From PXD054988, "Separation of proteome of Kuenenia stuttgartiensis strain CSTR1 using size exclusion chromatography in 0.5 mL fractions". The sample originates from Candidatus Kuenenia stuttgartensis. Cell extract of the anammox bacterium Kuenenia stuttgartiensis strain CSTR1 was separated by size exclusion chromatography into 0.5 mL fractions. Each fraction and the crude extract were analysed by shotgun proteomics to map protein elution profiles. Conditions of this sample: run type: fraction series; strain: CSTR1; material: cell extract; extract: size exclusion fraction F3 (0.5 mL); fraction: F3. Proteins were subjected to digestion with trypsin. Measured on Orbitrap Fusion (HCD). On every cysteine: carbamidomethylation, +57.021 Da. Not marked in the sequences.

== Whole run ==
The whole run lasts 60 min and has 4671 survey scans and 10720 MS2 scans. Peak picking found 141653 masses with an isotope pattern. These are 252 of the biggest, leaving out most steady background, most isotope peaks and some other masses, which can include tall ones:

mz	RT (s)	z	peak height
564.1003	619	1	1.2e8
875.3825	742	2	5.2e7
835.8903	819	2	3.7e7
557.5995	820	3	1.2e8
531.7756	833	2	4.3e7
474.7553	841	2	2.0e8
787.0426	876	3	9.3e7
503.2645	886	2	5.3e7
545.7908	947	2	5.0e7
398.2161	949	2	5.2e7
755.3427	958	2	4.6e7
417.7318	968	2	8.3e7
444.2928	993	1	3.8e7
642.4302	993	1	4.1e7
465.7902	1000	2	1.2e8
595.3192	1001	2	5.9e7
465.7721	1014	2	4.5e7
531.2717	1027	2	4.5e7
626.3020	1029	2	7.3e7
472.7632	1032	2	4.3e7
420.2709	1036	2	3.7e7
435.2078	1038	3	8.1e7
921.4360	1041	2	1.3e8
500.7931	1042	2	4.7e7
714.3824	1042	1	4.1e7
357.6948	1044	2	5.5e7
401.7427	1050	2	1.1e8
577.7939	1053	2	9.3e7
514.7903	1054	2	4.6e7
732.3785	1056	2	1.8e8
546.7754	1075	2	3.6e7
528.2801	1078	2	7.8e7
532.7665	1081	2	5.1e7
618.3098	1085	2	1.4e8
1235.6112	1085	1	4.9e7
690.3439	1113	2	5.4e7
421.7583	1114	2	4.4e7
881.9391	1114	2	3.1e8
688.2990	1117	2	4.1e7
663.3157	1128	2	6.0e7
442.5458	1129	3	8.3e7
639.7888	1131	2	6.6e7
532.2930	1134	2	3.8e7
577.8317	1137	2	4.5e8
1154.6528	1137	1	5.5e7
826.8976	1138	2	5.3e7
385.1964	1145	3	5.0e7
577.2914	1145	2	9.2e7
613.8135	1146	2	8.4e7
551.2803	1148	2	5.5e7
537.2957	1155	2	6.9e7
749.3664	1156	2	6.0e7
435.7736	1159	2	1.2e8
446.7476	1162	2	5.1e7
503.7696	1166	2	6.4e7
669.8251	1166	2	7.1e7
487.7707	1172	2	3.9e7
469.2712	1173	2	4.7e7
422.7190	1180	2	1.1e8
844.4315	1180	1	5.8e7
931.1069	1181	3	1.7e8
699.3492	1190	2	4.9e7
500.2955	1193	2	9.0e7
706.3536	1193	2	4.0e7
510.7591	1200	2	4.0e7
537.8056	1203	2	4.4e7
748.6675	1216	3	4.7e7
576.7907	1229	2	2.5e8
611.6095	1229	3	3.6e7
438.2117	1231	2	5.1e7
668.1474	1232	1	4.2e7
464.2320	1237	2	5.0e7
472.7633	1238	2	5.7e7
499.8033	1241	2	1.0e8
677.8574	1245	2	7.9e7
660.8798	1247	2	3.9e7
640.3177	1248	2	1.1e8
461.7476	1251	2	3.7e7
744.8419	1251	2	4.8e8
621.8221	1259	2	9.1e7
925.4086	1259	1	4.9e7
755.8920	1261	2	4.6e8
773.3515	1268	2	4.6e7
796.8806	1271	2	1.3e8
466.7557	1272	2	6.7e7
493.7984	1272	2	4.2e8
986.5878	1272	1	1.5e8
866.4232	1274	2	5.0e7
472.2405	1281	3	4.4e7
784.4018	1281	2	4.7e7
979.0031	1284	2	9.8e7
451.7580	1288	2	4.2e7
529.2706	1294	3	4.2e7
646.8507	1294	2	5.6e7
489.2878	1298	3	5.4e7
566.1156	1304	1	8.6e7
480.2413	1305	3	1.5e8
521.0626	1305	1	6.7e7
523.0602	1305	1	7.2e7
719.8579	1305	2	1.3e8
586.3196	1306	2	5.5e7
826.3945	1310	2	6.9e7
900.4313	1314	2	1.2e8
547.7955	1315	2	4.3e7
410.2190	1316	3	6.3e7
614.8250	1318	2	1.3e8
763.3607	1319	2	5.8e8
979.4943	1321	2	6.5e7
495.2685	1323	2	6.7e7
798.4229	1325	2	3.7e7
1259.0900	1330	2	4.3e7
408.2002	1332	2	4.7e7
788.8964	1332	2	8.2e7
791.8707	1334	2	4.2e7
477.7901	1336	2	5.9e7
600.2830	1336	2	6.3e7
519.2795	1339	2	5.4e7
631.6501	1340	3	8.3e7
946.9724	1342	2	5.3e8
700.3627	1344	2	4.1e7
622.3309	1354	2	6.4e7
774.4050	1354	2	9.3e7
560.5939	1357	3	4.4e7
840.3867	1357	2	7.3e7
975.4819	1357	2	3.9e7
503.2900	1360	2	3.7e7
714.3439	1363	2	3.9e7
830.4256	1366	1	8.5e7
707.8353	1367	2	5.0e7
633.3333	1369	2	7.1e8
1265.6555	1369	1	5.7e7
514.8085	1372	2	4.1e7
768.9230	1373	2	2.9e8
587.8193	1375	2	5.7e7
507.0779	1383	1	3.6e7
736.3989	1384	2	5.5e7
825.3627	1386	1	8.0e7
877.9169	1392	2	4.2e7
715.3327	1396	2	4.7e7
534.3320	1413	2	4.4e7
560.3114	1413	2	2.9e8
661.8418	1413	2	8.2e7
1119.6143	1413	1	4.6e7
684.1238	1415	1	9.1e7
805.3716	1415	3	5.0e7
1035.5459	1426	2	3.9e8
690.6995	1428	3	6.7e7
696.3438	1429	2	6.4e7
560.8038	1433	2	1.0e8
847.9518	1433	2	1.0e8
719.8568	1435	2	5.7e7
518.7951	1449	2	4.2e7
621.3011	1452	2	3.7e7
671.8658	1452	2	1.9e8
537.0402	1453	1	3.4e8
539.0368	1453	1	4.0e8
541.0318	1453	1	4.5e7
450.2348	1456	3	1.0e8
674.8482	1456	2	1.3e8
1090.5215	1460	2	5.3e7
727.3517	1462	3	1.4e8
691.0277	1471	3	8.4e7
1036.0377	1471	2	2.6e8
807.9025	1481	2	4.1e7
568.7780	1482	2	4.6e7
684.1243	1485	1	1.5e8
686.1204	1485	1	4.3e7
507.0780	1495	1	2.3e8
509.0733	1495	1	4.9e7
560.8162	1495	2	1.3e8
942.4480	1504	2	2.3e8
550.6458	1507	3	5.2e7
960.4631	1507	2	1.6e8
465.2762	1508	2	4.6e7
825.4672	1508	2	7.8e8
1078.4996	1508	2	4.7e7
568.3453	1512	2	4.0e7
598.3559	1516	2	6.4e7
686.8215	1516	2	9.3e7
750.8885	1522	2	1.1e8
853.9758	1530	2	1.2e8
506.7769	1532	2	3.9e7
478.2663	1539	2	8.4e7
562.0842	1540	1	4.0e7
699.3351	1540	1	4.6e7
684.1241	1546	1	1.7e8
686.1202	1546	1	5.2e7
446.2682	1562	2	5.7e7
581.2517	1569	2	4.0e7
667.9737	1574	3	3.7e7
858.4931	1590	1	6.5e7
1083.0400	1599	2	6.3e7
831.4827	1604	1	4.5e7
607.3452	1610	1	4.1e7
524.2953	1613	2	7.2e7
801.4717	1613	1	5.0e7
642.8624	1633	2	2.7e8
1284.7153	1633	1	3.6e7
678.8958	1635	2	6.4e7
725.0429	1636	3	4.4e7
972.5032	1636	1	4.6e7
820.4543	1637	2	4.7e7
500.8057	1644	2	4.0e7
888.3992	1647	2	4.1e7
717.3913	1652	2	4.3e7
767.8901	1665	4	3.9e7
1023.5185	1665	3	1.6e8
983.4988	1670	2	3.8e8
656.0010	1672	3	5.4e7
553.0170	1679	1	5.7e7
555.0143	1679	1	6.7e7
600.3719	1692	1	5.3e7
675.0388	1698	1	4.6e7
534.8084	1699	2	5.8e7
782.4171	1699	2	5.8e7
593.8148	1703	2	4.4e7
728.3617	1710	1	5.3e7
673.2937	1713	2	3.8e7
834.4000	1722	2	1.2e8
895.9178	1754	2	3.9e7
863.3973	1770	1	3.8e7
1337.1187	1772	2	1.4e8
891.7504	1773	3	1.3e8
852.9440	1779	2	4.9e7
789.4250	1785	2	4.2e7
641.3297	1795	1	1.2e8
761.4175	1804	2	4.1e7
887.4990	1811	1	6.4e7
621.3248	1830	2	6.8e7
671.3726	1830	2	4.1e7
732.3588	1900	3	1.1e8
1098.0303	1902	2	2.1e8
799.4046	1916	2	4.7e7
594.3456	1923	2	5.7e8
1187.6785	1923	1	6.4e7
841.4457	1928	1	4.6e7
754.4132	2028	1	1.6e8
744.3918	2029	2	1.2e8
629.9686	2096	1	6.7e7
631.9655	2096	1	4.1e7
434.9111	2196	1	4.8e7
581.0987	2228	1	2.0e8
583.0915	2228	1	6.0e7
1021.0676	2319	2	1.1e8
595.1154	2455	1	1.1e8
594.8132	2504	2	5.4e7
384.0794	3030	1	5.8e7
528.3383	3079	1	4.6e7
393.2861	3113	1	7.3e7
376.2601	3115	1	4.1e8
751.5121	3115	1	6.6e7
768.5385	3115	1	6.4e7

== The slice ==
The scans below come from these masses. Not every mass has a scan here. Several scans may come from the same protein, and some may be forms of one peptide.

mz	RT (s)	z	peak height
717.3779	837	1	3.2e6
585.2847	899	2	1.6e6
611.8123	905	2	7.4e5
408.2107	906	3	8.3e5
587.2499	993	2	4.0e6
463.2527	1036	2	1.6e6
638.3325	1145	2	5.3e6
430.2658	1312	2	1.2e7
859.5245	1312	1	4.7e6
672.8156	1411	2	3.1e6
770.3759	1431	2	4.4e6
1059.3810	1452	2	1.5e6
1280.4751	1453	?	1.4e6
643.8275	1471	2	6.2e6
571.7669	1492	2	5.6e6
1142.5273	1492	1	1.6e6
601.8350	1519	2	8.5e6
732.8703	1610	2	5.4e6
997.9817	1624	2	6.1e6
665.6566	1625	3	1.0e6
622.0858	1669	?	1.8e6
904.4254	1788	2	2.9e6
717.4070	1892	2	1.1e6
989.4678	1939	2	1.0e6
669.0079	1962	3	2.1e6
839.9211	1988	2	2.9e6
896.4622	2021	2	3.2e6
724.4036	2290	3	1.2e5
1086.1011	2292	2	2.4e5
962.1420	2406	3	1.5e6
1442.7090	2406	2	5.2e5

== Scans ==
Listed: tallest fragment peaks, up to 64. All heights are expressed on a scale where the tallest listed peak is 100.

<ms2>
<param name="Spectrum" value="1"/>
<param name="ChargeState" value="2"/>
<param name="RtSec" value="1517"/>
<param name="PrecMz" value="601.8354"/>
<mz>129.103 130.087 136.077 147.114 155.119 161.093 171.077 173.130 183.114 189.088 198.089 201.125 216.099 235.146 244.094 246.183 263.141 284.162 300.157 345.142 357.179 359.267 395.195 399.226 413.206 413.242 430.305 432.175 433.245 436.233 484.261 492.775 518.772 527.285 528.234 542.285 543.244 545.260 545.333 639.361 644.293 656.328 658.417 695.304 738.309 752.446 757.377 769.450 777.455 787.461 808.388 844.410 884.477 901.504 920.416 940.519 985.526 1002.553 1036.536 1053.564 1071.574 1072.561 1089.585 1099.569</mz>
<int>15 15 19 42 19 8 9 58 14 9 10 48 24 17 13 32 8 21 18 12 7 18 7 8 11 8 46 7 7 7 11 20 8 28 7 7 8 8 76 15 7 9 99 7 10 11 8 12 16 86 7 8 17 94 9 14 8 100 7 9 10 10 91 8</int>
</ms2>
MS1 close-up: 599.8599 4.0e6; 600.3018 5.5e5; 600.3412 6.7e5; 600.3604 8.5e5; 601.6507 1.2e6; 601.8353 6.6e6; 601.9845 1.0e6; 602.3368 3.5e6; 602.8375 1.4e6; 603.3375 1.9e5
Candidate: LSTNELDALVK (very strong)
Interpreted peaks: 129.103 -> y1-H2O, 130.087 -> y1-NH3, 147.114 -> y1, 161.093 -> int(ST-CO), 171.077 -> int(ST-H2O), 173.130 -> a2, 183.114 -> b2-H2O, 189.088 -> int(ST), 198.089 -> int(TN-H2O), 201.125 -> b2, 216.099 -> int(TN), 244.094 -> int(NE), 246.183 -> y2, 284.162 -> b3-H2O, 300.157 -> int(LDA), 345.142 -> int(TNE), 357.179 -> int(NEL), 359.267 -> y3, 399.226 -> int(DALV), 413.242 -> int(LDAL), 430.305 -> y4, 432.175 -> int(STNE), 492.775 -> y9-H2O++, 528.234 -> b5-NH3, 545.260 -> b5, 545.333 -> y5, 658.417 -> y6, 769.450 -> y7-H2O, 787.461 -> y7, 844.410 -> b8, 884.477 -> y8-NH3, 901.504 -> y8, 985.526 -> y9-NH3, 1002.553 -> y9, 1071.574 -> y10-H2O, 1072.561 -> y10-NH3, 1089.585 -> y10

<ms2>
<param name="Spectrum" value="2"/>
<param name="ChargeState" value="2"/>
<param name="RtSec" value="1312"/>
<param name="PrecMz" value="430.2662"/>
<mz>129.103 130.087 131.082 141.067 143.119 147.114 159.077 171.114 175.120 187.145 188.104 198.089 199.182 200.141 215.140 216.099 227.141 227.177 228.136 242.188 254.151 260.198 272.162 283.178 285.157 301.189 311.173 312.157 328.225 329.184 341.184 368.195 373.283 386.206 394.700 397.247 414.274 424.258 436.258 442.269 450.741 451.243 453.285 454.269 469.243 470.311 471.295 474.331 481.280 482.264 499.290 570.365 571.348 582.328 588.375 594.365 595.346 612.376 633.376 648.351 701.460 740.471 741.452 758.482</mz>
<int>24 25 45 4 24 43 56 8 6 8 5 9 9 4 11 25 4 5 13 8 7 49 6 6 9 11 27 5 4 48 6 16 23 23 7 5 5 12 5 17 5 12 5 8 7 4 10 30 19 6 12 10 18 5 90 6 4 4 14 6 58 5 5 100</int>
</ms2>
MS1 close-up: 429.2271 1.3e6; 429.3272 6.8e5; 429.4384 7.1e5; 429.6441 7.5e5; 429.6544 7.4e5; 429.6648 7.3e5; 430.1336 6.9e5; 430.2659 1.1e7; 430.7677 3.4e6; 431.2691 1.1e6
Candidate: TGLNTLLK (very strong)
Interpreted peaks: 129.103 -> y1-H2O, 130.087 -> y1-NH3, 131.082 -> a2, 141.067 -> b2-H2O, 143.119 -> int(GL-CO), 147.114 -> y1, 159.077 -> b2, 171.114 -> int(GL), 187.145 -> int(TL-CO), 188.104 -> int(NT-CO), 198.089 -> int(NT-H2O), 199.182 -> int(LL-CO), 200.141 -> int(LN-CO), 215.140 -> int(TL), 216.099 -> int(NT), 227.177 -> int(LL), 228.136 -> int(LN), 242.188 -> y2-H2O, 254.151 -> b3-H2O, 260.198 -> y2, 272.162 -> b3, 285.157 -> int(GLN), 311.173 -> int(LNT-H2O), 328.225 -> int(TLL), 329.184 -> int(LNT), 368.195 -> b4-H2O, 373.283 -> y3, 386.206 -> b4, 442.269 -> int(LNTL), 469.243 -> b5-H2O, 474.331 -> y4, 570.365 -> y5-H2O, 571.348 -> y5-NH3, 582.328 -> b6-H2O, 588.375 -> y5, 701.460 -> y6, 740.471 -> y7-H2O, 741.452 -> y7-NH3, 758.482 -> y7

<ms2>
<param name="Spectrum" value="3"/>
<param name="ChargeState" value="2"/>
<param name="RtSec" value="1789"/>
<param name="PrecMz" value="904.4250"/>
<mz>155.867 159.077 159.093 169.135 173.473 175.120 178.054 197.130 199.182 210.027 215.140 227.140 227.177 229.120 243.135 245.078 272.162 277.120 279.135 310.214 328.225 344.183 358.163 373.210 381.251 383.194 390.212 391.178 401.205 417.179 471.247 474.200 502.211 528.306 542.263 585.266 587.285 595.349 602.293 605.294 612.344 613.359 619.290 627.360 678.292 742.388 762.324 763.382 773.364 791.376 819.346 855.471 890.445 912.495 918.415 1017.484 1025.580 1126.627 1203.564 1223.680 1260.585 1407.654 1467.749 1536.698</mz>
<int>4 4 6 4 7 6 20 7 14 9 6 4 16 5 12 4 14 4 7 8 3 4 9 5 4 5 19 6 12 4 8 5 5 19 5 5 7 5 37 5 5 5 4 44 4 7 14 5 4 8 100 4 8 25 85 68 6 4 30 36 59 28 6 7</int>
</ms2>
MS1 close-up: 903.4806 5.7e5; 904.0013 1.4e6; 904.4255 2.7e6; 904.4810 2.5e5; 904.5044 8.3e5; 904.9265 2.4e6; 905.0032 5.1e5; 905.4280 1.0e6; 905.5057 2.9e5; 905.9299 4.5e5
Candidate: SAIEFGWVVGCPDNTR (very strong)
Interpreted peaks: 159.077 -> b2, 159.093 -> W immonium, 175.120 -> y1, 215.140 -> int(IE-CO), 243.135 -> int(IE), 272.162 -> b3, 277.120 -> int(EF), 373.210 -> a4, 383.194 -> b4-H2O, 390.212 -> y3, 391.178 -> int(FGW), 401.205 -> b4, 585.266 -> y5-NH3, 587.285 -> b6-H2O, 602.293 -> y5, 605.294 -> b6, 762.324 -> y6, 763.382 -> a7, 773.364 -> b7-H2O, 791.376 -> b7, 819.346 -> y7, 890.445 -> b8, 918.415 -> y8, 1017.484 -> y9, 1203.564 -> y10, 1260.585 -> y11, 1407.654 -> y12, 1536.698 -> y13

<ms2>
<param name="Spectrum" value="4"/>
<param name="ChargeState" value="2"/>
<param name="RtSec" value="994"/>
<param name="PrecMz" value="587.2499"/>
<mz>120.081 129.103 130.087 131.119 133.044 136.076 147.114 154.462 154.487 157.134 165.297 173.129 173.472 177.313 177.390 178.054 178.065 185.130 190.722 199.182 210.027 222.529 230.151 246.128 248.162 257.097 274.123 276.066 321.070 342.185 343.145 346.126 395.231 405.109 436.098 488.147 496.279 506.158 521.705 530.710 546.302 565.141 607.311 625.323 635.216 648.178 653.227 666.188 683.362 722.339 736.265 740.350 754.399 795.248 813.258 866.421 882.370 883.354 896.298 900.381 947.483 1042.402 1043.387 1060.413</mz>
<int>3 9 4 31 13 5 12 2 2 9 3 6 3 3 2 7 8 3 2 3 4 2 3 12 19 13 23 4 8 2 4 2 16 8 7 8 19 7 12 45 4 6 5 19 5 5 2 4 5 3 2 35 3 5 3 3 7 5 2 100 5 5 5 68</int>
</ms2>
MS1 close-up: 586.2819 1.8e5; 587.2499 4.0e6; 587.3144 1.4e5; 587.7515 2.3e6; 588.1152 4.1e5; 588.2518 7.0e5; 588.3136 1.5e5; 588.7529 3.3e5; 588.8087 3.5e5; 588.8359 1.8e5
Candidate: ICCDETFTK (very strong)
Interpreted peaks: 120.081 -> F immonium, 129.103 -> y1-H2O, 130.087 -> y1-NH3, 133.044 -> C(cam) immonium, 147.114 -> y1, 230.151 -> y2-H2O, 246.128 -> a2, 248.162 -> y2, 274.123 -> b2, 276.066 -> int(CD), 321.070 -> int(CC), 346.126 -> int(DET), 395.231 -> y3, 405.109 -> int(CDE), 436.098 -> int(CCD), 496.279 -> y4, 506.158 -> int(CDET), 521.705 -> y8-H2O++, 530.710 -> y8++, 565.141 -> int(CCDE), 607.311 -> y5-H2O, 625.323 -> y5, 722.339 -> y6-H2O, 740.350 -> y6, 882.370 -> y7-H2O, 883.354 -> y7-NH3, 900.381 -> y7, 1042.402 -> y8-H2O, 1043.387 -> y8-NH3, 1060.413 -> y8

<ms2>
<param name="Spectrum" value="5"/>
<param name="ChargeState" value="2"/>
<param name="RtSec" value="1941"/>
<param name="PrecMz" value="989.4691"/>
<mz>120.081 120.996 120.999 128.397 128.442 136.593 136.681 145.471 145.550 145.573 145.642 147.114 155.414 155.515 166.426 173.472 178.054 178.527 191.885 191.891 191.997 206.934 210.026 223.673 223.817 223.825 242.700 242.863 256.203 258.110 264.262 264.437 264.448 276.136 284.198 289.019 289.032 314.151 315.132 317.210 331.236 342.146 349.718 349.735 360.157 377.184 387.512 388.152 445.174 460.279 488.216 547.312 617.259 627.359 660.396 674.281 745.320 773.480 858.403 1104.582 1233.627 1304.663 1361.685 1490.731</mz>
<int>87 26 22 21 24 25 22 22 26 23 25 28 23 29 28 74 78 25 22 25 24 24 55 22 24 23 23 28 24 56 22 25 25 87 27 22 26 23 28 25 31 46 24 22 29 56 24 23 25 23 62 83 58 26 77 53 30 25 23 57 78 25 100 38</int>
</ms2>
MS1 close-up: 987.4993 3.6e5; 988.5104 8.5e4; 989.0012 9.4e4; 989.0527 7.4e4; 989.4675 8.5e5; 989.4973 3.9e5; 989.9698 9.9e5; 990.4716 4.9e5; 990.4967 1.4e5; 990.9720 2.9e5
Candidate: [-17.0265]-QTFQEGAEDSEILSEAIK (very strong)
Interpreted peaks: 120.081 -> F immonium, 147.114 -> y1, 258.110 -> int(QE), 276.136 -> int(FQ), 315.132 -> int(QEG), 331.236 -> y3, 342.146 -> b3-H2O, 360.157 -> b3, 377.184 -> int(TFQ), 460.279 -> y4, 488.216 -> b4, 547.312 -> y5, 617.259 -> b5, 660.396 -> y6, 674.281 -> b6, 745.320 -> b7, 773.480 -> y7, 1104.582 -> y10, 1233.627 -> y11, 1304.663 -> y12, 1361.685 -> y13, 1490.731 -> y14

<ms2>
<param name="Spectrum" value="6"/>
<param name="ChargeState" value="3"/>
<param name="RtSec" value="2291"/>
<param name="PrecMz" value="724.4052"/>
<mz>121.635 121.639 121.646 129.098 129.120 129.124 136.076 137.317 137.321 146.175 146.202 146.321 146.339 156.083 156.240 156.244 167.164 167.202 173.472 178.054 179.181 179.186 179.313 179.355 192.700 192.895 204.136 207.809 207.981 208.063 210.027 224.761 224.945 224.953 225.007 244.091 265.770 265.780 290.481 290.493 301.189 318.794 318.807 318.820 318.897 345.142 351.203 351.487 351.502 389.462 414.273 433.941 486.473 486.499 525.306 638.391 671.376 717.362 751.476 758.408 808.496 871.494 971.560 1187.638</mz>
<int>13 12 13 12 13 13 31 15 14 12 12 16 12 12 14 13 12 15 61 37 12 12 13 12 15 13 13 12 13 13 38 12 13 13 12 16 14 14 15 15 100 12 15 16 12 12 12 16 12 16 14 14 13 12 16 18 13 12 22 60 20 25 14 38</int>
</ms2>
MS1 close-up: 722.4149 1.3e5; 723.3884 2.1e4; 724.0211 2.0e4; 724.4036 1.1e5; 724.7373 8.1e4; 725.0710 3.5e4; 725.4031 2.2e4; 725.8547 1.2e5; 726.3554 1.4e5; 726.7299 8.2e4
Candidate: TPLNVIIGYTDLLSEQLPGK (very strong)
Interpreted peaks: 136.076 -> Y immonium, 204.136 -> y2, 301.189 -> y3, 345.142 -> int(SEQ), 414.273 -> y4, 525.306 -> b5, 638.391 -> b6, 671.376 -> y6, 751.476 -> b7, 758.408 -> y7, 808.496 -> b8, 871.494 -> y8, 971.560 -> b9, 1187.638 -> b11

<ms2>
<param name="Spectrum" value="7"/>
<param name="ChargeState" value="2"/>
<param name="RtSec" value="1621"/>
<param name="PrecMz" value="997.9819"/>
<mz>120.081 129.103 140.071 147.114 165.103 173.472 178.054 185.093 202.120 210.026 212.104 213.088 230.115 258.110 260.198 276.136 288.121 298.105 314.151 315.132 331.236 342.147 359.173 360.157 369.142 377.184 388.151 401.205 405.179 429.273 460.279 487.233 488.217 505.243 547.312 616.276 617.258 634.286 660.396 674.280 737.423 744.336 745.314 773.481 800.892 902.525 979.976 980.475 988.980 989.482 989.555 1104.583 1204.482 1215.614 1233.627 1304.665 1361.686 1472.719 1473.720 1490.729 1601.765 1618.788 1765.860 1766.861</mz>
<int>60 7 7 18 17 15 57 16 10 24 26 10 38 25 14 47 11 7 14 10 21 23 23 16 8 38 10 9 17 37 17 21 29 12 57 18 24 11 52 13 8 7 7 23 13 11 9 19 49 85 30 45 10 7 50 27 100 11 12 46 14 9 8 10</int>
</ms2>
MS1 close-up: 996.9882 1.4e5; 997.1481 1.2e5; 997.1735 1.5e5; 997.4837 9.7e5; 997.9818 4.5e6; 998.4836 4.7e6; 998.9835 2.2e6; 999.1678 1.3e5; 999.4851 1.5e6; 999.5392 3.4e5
Compared with scan 5, this peptide measures about 17.03 Da heavier. The peaks in common include scan 5's y5, y6, y7, y10, y11, y12, y13 and y14. Moved by the same mass: scan 5's b3 to 377.184, b4 to 505.243, b5 to 634.286.
Candidate: QTFQEGAEDSEILSEAIK (very strong)
Interpreted peaks: 120.081 -> F immonium, 129.103 -> y1-H2O, 147.114 -> y1, 202.120 -> a2, 212.104 -> b2-H2O, 213.088 -> b2-NH3, 230.115 -> b2, 258.110 -> int(QE), 260.198 -> y2, 276.136 -> int(FQ), 288.121 -> int(SEA), 315.132 -> int(QEG), 331.236 -> y3, 359.173 -> b3-H2O, 360.157 -> b3-NH3, 377.184 -> b3, 401.205 -> int(LSEA), 405.179 -> int(FQE), 460.279 -> y4, 487.233 -> b4-H2O, 488.217 -> b4-NH3, 505.243 -> b4, 547.312 -> y5, 616.276 -> b5-H2O, 617.258 -> b5-NH3, 634.286 -> b5, 660.396 -> y6, 674.280 -> b6-NH3, 744.336 -> b7-H2O, 745.314 -> b7-NH3, 773.481 -> y7, 800.892 -> y15-H2O++, 902.525 -> y8, 988.980 -> precursor-H2O++, 989.482 -> precursor-NH3++, 989.555 -> y9, 1104.583 -> y10, 1204.482 -> b11-H2O, 1215.614 -> y11-H2O, 1233.627 -> y11, 1304.665 -> y12, 1361.686 -> y13, 1472.719 -> y14-H2O, 1473.720 -> y14-H2O M+1, 1490.729 -> y14, 1601.765 -> y15-NH3, 1618.788 -> y15, 1765.860 -> y16, 1766.861 -> y16 M+1

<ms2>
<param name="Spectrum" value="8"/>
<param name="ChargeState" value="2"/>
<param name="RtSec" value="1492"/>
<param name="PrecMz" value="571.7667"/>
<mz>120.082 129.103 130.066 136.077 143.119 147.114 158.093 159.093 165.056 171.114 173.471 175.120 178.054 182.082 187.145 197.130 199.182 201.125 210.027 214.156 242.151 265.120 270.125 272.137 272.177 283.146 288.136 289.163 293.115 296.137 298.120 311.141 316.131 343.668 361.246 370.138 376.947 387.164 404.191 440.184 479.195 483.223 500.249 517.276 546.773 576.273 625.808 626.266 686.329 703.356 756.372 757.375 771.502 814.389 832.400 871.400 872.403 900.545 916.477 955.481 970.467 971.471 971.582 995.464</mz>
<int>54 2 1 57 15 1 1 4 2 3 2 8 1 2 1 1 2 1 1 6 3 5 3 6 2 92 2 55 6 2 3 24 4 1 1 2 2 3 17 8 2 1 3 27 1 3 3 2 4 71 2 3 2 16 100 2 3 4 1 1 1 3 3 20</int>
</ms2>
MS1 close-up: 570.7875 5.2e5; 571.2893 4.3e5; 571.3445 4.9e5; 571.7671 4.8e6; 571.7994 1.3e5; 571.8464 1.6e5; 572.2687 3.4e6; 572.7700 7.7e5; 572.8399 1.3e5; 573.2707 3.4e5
Candidate: FYEWIDNR (very strong)
Interpreted peaks: 120.082 -> F immonium, 136.077 -> Y immonium, 158.093 -> y1-NH3, 159.093 -> W immonium, 175.120 -> y1, 265.120 -> int(YE-CO), 272.137 -> y2-NH3, 283.146 -> a2, 288.136 -> int(EW-CO), 289.163 -> y2, 293.115 -> int(YE), 298.120 -> int(EW-H2O), 311.141 -> b2, 316.131 -> int(EW), 343.668 -> y5-NH3++, 387.164 -> y3-NH3, 404.191 -> y3, 440.184 -> b3, 479.195 -> int(YEW), 500.249 -> y4-NH3, 517.276 -> y4, 626.266 -> b4, 686.329 -> y5-NH3, 703.356 -> y5, 814.389 -> y6-H2O, 832.400 -> y6, 995.464 -> y7

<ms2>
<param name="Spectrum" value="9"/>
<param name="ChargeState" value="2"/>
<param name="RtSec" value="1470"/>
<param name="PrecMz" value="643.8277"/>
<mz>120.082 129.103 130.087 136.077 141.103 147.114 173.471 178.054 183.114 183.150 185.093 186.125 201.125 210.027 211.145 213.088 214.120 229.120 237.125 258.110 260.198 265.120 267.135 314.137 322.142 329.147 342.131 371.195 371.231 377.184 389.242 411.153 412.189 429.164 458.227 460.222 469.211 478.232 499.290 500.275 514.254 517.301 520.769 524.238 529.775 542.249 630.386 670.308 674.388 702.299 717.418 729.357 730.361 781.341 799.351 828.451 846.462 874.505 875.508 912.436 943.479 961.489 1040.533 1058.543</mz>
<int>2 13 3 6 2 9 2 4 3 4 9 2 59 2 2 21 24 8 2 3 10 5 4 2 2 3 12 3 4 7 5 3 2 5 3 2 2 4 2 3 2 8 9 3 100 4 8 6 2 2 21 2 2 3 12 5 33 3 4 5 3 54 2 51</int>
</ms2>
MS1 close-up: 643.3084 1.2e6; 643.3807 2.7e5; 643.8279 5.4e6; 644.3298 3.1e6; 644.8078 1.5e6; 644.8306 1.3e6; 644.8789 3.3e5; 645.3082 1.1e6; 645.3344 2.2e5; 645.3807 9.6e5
Candidate: DLPDESLQELK (very strong)
Interpreted peaks: 129.103 -> y1-H2O, 130.087 -> y1-NH3, 147.114 -> y1, 183.150 -> int(LP-CO), 185.093 -> int(PD-CO), 201.125 -> a2, 211.145 -> int(LP), 213.088 -> int(PD), 229.120 -> b2, 258.110 -> int(QE), 260.198 -> y2, 342.131 -> int(PDE), 371.195 -> int(LQE), 371.231 -> y3-H2O, 389.242 -> y3, 429.164 -> int(PDES), 458.227 -> int(ESLQ), 499.290 -> y4-H2O, 500.275 -> y4-NH3, 517.301 -> y4, 520.769 -> y9-H2O++, 529.775 -> y9++, 542.249 -> int(PDESL), 630.386 -> y5, 670.308 -> int(PDESLQ), 717.418 -> y6, 828.451 -> y7-H2O, 846.462 -> y7, 943.479 -> y8-H2O, 961.489 -> y8, 1040.533 -> y9-H2O, 1058.543 -> y9

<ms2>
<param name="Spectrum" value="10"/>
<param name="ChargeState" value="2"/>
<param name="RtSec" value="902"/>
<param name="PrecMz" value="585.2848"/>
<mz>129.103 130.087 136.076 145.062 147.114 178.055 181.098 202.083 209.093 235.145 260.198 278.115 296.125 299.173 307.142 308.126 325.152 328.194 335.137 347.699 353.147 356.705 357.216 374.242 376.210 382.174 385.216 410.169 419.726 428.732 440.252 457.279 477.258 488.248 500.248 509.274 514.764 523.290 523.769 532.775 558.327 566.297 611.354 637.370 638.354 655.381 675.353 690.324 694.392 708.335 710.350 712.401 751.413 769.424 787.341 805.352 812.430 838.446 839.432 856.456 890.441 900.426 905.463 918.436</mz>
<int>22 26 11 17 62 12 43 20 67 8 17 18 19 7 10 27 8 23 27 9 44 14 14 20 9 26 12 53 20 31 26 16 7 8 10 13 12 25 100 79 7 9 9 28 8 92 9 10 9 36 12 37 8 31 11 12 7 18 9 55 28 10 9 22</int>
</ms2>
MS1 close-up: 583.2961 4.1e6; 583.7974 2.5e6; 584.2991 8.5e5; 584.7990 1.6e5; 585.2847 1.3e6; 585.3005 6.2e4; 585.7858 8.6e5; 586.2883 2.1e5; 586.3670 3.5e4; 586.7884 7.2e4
Candidate: not identified

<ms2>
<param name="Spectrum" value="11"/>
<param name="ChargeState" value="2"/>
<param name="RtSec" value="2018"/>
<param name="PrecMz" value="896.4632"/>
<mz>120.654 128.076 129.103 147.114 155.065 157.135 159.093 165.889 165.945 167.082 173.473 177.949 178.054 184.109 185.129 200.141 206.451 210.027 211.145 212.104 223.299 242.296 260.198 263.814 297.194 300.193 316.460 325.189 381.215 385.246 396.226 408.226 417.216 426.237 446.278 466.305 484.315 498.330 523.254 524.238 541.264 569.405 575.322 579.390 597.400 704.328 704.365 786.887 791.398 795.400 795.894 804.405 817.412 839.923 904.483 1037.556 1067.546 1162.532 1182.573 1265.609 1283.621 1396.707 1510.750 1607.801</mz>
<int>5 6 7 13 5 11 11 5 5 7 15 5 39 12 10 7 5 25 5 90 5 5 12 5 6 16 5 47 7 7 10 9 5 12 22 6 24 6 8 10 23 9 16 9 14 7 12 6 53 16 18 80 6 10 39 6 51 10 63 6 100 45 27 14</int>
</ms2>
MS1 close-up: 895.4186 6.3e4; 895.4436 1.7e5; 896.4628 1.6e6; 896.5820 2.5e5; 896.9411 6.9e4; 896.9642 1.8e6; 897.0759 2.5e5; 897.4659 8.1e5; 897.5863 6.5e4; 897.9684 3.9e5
Candidate: IAPNLTDYLSEEWLK (very strong)
Interpreted peaks: 129.103 -> y1-H2O, 147.114 -> y1, 157.135 -> a2, 159.093 -> W immonium, 184.109 -> int(PN-CO), 185.129 -> b2, 212.104 -> int(PN), 260.198 -> y2, 325.189 -> int(PNL), 396.226 -> b4, 426.237 -> int(PNLT), 446.278 -> y3, 541.264 -> int(PNLTD), 575.322 -> y4, 704.328 -> int(PNLTDY), 704.365 -> y5, 791.398 -> y6, 795.400 -> y13-H2O++, 795.894 -> y13-NH3++, 804.405 -> y13++, 839.923 -> y14++, 904.483 -> y7, 1067.546 -> y8, 1182.573 -> y9, 1265.609 -> y10-H2O, 1283.621 -> y10, 1396.707 -> y11, 1510.750 -> y12, 1607.801 -> y13

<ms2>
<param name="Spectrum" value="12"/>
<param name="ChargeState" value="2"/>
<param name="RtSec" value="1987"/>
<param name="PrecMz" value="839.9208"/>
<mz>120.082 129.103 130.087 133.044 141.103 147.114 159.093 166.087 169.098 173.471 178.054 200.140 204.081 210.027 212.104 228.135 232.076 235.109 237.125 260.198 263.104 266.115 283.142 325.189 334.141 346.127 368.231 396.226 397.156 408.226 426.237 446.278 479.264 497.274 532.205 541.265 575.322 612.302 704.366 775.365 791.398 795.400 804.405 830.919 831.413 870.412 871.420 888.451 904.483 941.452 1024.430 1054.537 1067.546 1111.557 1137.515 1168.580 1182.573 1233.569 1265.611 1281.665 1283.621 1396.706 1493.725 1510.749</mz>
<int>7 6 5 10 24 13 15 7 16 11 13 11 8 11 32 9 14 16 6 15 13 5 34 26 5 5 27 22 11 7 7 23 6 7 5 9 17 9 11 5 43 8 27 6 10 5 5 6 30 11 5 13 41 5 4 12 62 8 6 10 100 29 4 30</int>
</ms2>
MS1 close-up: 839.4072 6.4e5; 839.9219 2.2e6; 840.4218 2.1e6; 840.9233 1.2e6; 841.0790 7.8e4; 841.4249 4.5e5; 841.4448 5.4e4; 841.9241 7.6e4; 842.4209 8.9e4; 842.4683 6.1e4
Relative to scan 11, this peptide measures about 113.08 Da lighter. Shared peaks include that scan's y6, y7, y8, y9, y10, y11, y12 and y13++. Moved by the same mass: scan 11's b4 to 283.142 (b3 here).
Candidate: APNLTDYLSEEWLK (very strong)
Interpreted peaks: 129.103 -> y1-H2O, 130.087 -> y1-NH3, 141.103 -> a2, 147.114 -> y1, 159.093 -> W immonium, 169.098 -> b2, 200.140 -> int(NL-CO), 212.104 -> int(PN), 228.135 -> int(NL), 260.198 -> y2, 266.115 -> b3-NH3, 283.142 -> b3, 325.189 -> int(PNL), 346.127 -> int(SEE), 368.231 -> a4, 396.226 -> b4, 426.237 -> int(PNLT), 446.278 -> y3, 479.264 -> b5-H2O, 497.274 -> b5, 532.205 -> int(SEEW), 541.265 -> int(PNLTD), 575.322 -> y4, 612.302 -> b6, 704.366 -> y5, 775.365 -> b7, 791.398 -> y6, 795.400 -> y13-H2O++, 804.405 -> y13++, 830.919 -> precursor-H2O++, 831.413 -> precursor-NH3++, 871.420 -> b8-NH3, 888.451 -> b8, 904.483 -> y7, 1067.546 -> y8, 1182.573 -> y9, 1233.569 -> b11, 1265.611 -> y10-H2O, 1283.621 -> y10, 1396.706 -> y11, 1493.725 -> y12-NH3, 1510.749 -> y12

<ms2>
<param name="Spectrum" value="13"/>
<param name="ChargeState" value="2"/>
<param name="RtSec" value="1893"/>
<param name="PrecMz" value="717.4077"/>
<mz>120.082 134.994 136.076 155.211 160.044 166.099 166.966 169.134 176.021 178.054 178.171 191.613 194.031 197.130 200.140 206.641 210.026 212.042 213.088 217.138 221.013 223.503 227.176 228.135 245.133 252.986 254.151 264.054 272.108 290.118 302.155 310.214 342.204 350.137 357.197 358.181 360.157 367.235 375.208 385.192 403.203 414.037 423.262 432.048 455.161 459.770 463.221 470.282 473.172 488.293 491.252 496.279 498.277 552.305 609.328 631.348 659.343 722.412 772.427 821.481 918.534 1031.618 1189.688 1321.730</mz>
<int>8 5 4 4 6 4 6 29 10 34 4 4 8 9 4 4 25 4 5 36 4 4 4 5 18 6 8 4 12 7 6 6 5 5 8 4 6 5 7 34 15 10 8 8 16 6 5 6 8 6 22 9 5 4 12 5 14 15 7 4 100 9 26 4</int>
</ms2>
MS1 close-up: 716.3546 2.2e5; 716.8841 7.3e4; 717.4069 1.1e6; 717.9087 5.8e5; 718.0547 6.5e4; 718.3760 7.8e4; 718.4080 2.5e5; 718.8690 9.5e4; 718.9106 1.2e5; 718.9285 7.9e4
Candidate: IMGTIPVIGEYIK (very strong)
Interpreted peaks: 136.076 -> Y immonium, 169.134 -> int(PV-CO), 197.130 -> int(PV), 217.138 -> a2, 245.133 -> b2, 272.108 -> int(MGT-H2O), 290.118 -> int(MGT), 302.155 -> b3, 310.214 -> int(IPV), 350.137 -> int(GEY), 367.235 -> int(PVIG), 375.208 -> a4, 385.192 -> b4-H2O, 403.203 -> b4, 423.262 -> y3, 459.770 -> y8++, 463.221 -> int(IGEY), 496.279 -> int(PVIGE), 498.277 -> b5-H2O, 552.305 -> y4, 609.328 -> y5, 659.343 -> int(PVIGEY), 722.412 -> y6, 821.481 -> y7, 918.534 -> y8, 1031.618 -> y9, 1189.688 -> y11

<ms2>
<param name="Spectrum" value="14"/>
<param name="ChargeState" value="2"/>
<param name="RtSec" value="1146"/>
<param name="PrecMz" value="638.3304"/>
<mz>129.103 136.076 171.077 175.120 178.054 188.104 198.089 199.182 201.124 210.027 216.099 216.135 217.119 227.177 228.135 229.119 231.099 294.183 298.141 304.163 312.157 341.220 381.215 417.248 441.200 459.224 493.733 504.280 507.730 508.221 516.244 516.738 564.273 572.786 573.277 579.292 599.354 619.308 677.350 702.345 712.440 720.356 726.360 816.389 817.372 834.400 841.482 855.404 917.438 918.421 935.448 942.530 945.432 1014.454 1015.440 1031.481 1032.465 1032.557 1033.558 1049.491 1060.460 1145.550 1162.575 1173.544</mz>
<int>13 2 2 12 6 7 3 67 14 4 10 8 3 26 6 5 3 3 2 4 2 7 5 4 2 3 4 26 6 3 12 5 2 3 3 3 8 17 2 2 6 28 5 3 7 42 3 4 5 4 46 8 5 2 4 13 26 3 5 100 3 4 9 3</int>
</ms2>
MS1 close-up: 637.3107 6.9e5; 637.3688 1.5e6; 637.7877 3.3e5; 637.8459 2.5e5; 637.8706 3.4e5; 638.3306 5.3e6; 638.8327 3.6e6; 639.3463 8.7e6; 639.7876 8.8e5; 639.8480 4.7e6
Candidate: LLNTNTDSLER (very strong)
Interpreted peaks: 175.120 -> y1, 188.104 -> int(NT-CO), 198.089 -> int(NT-H2O), 199.182 -> a2, 201.124 -> int(SL), 216.099 -> int(NT), 227.177 -> b2, 228.135 -> int(LN), 304.163 -> y2, 341.220 -> b3, 417.248 -> y3, 459.224 -> y8-H2O++, 504.280 -> y4, 516.244 -> y9-H2O++, 516.738 -> y9-NH3++, 572.786 -> y10-H2O++, 573.277 -> y10-NH3++, 619.308 -> y5, 702.345 -> y6-H2O, 720.356 -> y6, 816.389 -> y7-H2O, 817.372 -> y7-NH3, 834.400 -> y7, 917.438 -> y8-H2O, 918.421 -> y8-NH3, 935.448 -> y8, 1031.481 -> y9-H2O, 1032.465 -> y9-NH3, 1049.491 -> y9, 1145.550 -> y10-NH3, 1162.575 -> y10

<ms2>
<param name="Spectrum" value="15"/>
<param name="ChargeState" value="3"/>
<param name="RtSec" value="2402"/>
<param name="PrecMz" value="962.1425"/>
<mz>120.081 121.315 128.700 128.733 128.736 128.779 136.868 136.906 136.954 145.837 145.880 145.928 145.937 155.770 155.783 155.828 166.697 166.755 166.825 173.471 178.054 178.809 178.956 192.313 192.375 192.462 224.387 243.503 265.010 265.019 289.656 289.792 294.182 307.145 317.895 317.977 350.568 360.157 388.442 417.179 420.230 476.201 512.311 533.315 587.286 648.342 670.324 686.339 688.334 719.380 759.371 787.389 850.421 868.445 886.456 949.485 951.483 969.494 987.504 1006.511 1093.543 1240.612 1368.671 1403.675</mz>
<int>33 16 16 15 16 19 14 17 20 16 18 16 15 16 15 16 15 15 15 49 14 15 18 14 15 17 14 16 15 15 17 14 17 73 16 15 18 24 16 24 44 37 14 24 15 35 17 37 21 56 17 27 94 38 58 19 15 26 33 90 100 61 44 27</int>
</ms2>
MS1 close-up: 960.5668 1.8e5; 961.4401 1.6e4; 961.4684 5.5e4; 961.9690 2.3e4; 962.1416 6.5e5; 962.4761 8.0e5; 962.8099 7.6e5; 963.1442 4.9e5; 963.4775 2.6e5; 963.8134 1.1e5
Candidate: TTTGDPITVTPFDGLGAFSGVMADIICK (very strong)
Interpreted peaks: 120.081 -> F immonium, 307.145 -> y2, 360.157 -> int(PFD), 417.179 -> int(PFDG), 420.230 -> y3, 476.201 -> b5, 512.311 -> int(PITVT), 533.315 -> y4, 587.286 -> int(PFDGLG), 648.342 -> y5, 686.339 -> b7, 719.380 -> y6, 787.389 -> b8, 850.421 -> y7, 868.445 -> b9-H2O, 886.456 -> b9, 949.485 -> y8, 969.494 -> b10-H2O, 987.504 -> b10, 1006.511 -> y9, 1093.543 -> y10, 1240.612 -> y11, 1368.671 -> y13, 1403.675 -> b14

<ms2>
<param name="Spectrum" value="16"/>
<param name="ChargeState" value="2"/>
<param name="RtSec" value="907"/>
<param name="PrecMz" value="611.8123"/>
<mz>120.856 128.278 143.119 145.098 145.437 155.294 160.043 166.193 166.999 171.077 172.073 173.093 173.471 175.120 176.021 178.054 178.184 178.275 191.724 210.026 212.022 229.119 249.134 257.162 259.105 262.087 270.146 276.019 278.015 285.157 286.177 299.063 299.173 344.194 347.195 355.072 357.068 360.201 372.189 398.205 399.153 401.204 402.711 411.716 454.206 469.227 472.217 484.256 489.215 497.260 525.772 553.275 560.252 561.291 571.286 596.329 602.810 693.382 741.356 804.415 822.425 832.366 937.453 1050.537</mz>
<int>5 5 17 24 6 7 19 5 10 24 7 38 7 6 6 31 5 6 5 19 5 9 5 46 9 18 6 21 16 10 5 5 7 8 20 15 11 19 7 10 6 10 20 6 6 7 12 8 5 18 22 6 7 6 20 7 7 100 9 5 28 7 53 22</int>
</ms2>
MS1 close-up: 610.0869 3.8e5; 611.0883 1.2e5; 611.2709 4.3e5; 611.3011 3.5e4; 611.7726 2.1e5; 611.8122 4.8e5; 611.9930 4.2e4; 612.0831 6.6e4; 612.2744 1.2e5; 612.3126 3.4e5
Candidate: TALDEPVHGGAR (very strong)
Interpreted peaks: 145.098 -> a2, 173.093 -> b2, 175.120 -> y1, 229.119 -> int(LD), 286.177 -> b3, 347.195 -> y7++, 360.201 -> y4, 401.204 -> b4, 402.711 -> y8-H2O++, 411.716 -> y8++, 469.227 -> y9++, 497.260 -> y5, 525.772 -> y10++, 561.291 -> y11++, 596.329 -> y6, 602.810 -> precursor-H2O++, 693.382 -> y7, 804.415 -> y8-H2O, 822.425 -> y8, 937.453 -> y9, 1050.537 -> y10

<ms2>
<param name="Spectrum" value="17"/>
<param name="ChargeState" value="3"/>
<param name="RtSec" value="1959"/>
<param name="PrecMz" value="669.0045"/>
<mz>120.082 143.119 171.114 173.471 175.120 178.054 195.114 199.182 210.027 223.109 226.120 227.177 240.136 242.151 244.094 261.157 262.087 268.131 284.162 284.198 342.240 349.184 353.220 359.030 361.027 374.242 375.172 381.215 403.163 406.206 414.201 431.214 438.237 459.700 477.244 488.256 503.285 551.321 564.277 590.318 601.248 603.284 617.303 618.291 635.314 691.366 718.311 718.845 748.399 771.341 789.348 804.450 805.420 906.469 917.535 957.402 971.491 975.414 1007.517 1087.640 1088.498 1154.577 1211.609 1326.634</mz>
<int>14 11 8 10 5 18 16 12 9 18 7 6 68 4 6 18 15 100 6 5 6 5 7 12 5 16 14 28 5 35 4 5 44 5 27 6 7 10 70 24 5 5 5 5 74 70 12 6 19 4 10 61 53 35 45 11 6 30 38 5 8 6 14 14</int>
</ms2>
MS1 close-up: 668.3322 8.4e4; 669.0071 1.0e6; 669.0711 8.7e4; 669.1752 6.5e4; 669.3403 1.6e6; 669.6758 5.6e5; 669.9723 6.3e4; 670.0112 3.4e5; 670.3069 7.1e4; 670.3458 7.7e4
Candidate: TCIIDDAEGILITSEIGGK (strong)
Interpreted peaks: 261.157 -> y3, 262.087 -> b2, 284.198 -> int(GIL), 374.242 -> y4, 375.172 -> b3, 431.214 -> int(ITSE), 488.256 -> b4, 503.285 -> y5, 590.318 -> y6, 603.284 -> b5, 691.366 -> y7, 718.311 -> b6, 771.341 -> b7-H2O, 789.348 -> b7, 804.450 -> y8, 917.535 -> y9, 957.402 -> b9-H2O, 975.414 -> b9, 1087.640 -> y11, 1088.498 -> b10

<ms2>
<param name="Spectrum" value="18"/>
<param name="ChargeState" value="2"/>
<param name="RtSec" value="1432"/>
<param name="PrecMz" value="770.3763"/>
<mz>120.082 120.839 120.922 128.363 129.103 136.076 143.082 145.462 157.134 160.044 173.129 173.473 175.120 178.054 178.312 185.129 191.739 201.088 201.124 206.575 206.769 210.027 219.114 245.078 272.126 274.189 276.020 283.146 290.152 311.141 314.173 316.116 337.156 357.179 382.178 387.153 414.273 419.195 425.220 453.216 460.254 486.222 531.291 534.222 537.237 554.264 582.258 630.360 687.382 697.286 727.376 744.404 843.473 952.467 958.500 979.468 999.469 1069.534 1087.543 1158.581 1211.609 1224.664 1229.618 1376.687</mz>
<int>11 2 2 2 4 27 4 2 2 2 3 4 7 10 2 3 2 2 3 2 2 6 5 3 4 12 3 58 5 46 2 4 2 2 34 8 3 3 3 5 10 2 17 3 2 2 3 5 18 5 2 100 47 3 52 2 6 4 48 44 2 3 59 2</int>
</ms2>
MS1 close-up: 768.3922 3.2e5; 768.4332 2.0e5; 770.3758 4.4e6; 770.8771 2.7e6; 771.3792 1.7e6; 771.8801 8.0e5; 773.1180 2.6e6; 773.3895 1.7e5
Candidate: YFAAEDVGGVAGEVR (very strong)
Interpreted peaks: 120.082 -> F immonium, 136.076 -> Y immonium, 143.082 -> int(AA), 175.120 -> y1, 201.088 -> int(AE), 219.114 -> int(FA), 245.078 -> int(ED), 272.126 -> int(AAE), 274.189 -> y2, 283.146 -> a2, 290.152 -> int(FAA), 311.141 -> b2, 316.116 -> int(AED), 357.179 -> int(VAGE), 382.178 -> b3, 387.153 -> int(AAED), 419.195 -> int(FAAE), 425.220 -> a4, 453.216 -> b4, 460.254 -> y4, 531.291 -> y5, 554.264 -> a5, 582.258 -> b5, 630.360 -> y6, 687.382 -> y7, 697.286 -> b6, 727.376 -> y8-NH3, 744.404 -> y8, 843.473 -> y9, 958.500 -> y10, 1069.534 -> y11-H2O, 1087.543 -> y11, 1158.581 -> y12, 1211.609 -> y13-H2O, 1229.618 -> y13, 1376.687 -> y14

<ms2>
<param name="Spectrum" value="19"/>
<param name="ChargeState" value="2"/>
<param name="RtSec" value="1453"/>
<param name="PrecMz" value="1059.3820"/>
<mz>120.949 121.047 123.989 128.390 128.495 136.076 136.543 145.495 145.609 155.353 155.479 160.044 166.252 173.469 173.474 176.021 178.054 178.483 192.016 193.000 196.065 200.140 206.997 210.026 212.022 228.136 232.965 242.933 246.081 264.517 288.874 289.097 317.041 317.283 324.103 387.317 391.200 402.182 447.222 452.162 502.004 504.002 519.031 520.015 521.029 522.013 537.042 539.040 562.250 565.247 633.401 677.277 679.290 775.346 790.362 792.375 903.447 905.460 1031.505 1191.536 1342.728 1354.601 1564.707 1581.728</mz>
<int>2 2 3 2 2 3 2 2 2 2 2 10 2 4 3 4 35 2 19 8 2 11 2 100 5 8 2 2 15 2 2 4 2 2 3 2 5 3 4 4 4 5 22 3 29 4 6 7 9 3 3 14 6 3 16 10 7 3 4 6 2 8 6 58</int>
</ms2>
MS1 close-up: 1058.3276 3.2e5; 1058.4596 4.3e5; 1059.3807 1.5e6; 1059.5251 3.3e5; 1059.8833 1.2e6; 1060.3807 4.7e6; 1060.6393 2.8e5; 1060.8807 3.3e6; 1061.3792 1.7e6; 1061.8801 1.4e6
Candidate: unknown

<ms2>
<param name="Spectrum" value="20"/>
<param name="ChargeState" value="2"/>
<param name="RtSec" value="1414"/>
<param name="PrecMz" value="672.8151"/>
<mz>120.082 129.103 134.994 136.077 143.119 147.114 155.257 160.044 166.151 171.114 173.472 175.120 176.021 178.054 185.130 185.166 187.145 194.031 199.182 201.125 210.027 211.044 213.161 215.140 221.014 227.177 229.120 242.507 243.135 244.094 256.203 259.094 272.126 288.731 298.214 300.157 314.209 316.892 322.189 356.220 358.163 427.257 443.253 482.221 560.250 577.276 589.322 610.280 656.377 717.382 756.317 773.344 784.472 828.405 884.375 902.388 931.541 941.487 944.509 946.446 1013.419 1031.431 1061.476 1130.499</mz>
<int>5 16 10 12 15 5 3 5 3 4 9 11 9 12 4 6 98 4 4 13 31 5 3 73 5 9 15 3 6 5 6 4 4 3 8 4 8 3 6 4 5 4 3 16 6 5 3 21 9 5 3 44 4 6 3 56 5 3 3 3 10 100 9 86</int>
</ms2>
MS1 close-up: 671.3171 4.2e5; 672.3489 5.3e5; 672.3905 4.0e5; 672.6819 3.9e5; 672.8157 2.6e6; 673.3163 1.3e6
Candidate: TLVEEYQCFR (very strong)
Interpreted peaks: 120.082 -> F immonium, 136.077 -> Y immonium, 175.120 -> y1, 185.166 -> int(LV-CO), 187.145 -> a2, 201.125 -> int(VE-CO), 213.161 -> int(LV), 215.140 -> b2, 229.120 -> int(VE), 259.094 -> int(EE), 314.209 -> b3, 322.189 -> y2, 358.163 -> int(VEE), 443.253 -> b4, 482.221 -> y3, 610.280 -> y4, 756.317 -> y5-NH3, 773.344 -> y5, 884.375 -> y6-H2O, 902.388 -> y6, 1013.419 -> y7-H2O, 1031.431 -> y7, 1130.499 -> y8

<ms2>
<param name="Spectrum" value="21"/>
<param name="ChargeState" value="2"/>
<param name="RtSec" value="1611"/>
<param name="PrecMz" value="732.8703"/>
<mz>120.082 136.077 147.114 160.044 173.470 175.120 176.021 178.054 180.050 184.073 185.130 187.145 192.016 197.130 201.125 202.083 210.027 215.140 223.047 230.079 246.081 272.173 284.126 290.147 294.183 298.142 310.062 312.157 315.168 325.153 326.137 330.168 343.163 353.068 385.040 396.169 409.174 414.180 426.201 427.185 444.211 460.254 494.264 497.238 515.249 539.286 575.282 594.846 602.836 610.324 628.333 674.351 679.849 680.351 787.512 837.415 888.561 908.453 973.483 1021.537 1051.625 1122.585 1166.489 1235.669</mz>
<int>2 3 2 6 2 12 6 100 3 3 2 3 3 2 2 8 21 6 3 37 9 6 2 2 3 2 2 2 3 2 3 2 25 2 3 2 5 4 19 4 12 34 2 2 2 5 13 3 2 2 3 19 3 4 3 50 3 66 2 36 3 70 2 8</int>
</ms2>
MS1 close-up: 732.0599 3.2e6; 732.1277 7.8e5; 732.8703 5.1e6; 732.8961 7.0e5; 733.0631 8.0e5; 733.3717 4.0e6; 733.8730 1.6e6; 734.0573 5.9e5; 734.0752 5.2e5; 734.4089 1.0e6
Candidate: NDITLAYVDGIDR (very strong)
Interpreted peaks: 136.077 -> Y immonium, 175.120 -> y1, 185.130 -> int(LA), 187.145 -> int(IT-CO), 197.130 -> int(IT-H2O), 202.083 -> a2, 215.140 -> int(IT), 230.079 -> b2, 290.147 -> y2, 312.157 -> int(DIT-H2O), 315.168 -> a3, 325.153 -> b3-H2O, 326.137 -> b3-NH3, 330.168 -> int(DIT), 343.163 -> b3, 426.201 -> b4-H2O, 427.185 -> b4-NH3, 444.211 -> b4, 460.254 -> y4, 539.286 -> b5-H2O, 575.282 -> y5, 610.324 -> b6-H2O, 628.333 -> b6, 674.351 -> y6, 837.415 -> y7, 908.453 -> y8, 1021.537 -> y9, 1122.585 -> y10, 1235.669 -> y11

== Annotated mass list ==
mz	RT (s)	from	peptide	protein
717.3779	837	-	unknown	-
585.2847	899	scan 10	unknown	-
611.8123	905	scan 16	TALDEPVHGGAR	qrc
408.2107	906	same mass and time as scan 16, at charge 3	TALDEPVHGGAR	qrc
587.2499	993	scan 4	ICCDETFTK	DevR family CRISPR-associated autoregulator (A0A6G7GU70)
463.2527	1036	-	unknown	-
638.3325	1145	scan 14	LLNTNTDSLER	qrc
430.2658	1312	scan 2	TGLNTLLK	qrc
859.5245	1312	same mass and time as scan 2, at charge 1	TGLNTLLK	qrc
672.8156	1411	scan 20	TLVEEYQCFR	Glycosyltransferase 2-like domain-containing protein (Q1Q6W0)
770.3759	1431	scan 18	YFAAEDVGGVAGEVR	Glycosyltransferase 2-like domain-containing protein (Q1Q6W0)
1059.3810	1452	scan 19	unknown	-
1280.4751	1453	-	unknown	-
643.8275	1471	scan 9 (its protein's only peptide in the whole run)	DLPDESLQELK	Uncharacterized protein (Q1PXT2) (rests on one peptide)
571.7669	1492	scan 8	FYEWIDNR	qrc
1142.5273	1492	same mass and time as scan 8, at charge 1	FYEWIDNR	qrc
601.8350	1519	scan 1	LSTNELDALVK	qrc
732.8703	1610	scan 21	NDITLAYVDGIDR	DevR family CRISPR-associated autoregulator (A0A6G7GU70)
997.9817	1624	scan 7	QTFQEGAEDSEILSEAIK	DevR family CRISPR-associated autoregulator (A0A6G7GU70)
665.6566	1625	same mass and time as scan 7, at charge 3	QTFQEGAEDSEILSEAIK	DevR family CRISPR-associated autoregulator (A0A6G7GU70)
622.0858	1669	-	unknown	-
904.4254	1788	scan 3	SAIEFGWVVGCPDNTR	DevR family CRISPR-associated autoregulator (A0A6G7GU70)
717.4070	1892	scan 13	IMGTIPVIGEYIK	qrc
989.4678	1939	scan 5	[-17.0265]-QTFQEGAEDSEILSEAIK	DevR family CRISPR-associated autoregulator (A0A6G7GU70)
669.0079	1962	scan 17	TCIIDDAEGILITSEIGGK	DevR family CRISPR-associated autoregulator (A0A6G7GU70)
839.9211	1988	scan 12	APNLTDYLSEEWLK	qrc
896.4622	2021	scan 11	IAPNLTDYLSEEWLK	qrc
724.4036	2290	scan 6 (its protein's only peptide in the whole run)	TPLNVIIGYTDLLSEQLPGK	histidine kinase (Q1Q5K4) (rests on one peptide)
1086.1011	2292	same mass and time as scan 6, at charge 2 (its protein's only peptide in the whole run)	TPLNVIIGYTDLLSEQLPGK	histidine kinase (Q1Q5K4) (rests on one peptide)
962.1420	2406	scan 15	TTTGDPITVTPFDGLGAFSGVMADIICK	DevR family CRISPR-associated autoregulator (A0A6G7GU70)
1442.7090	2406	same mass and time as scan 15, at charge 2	TTTGDPITVTPFDGLGAFSGVMADIICK	DevR family CRISPR-associated autoregulator (A0A6G7GU70)

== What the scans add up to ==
- Scans 1, 2, 8, 11, 12, 13, 14 and 16: 8 peptides of Conserved hypothetical cytochrome bc (Fusion) protein (qrc, Q1Q1H2, Kuenenia stuttgartiensis). These scans cover residues 5-32, 155-167, 473-483, 507-521 and 546-556 of its 630 residues.
- Scans 3, 4, 5, 7, 15, 17 and 21: 6 peptides of DevR family CRISPR-associated autoregulator (KsCSTR_33780, A0A6G7GU70, Kuenenia stuttgartiensis). These scans cover residues 88-133, 141-156, 208-220 and 290-317 of its 323 residues.
- Scans 18 and 20: 2 peptides of Glycosyltransferase 2-like domain-containing protein (KsCSTR_35080, Q1Q6W0, Kuenenia stuttgartiensis). These scans cover residues 104-118 and 124-133 of its 302 residues.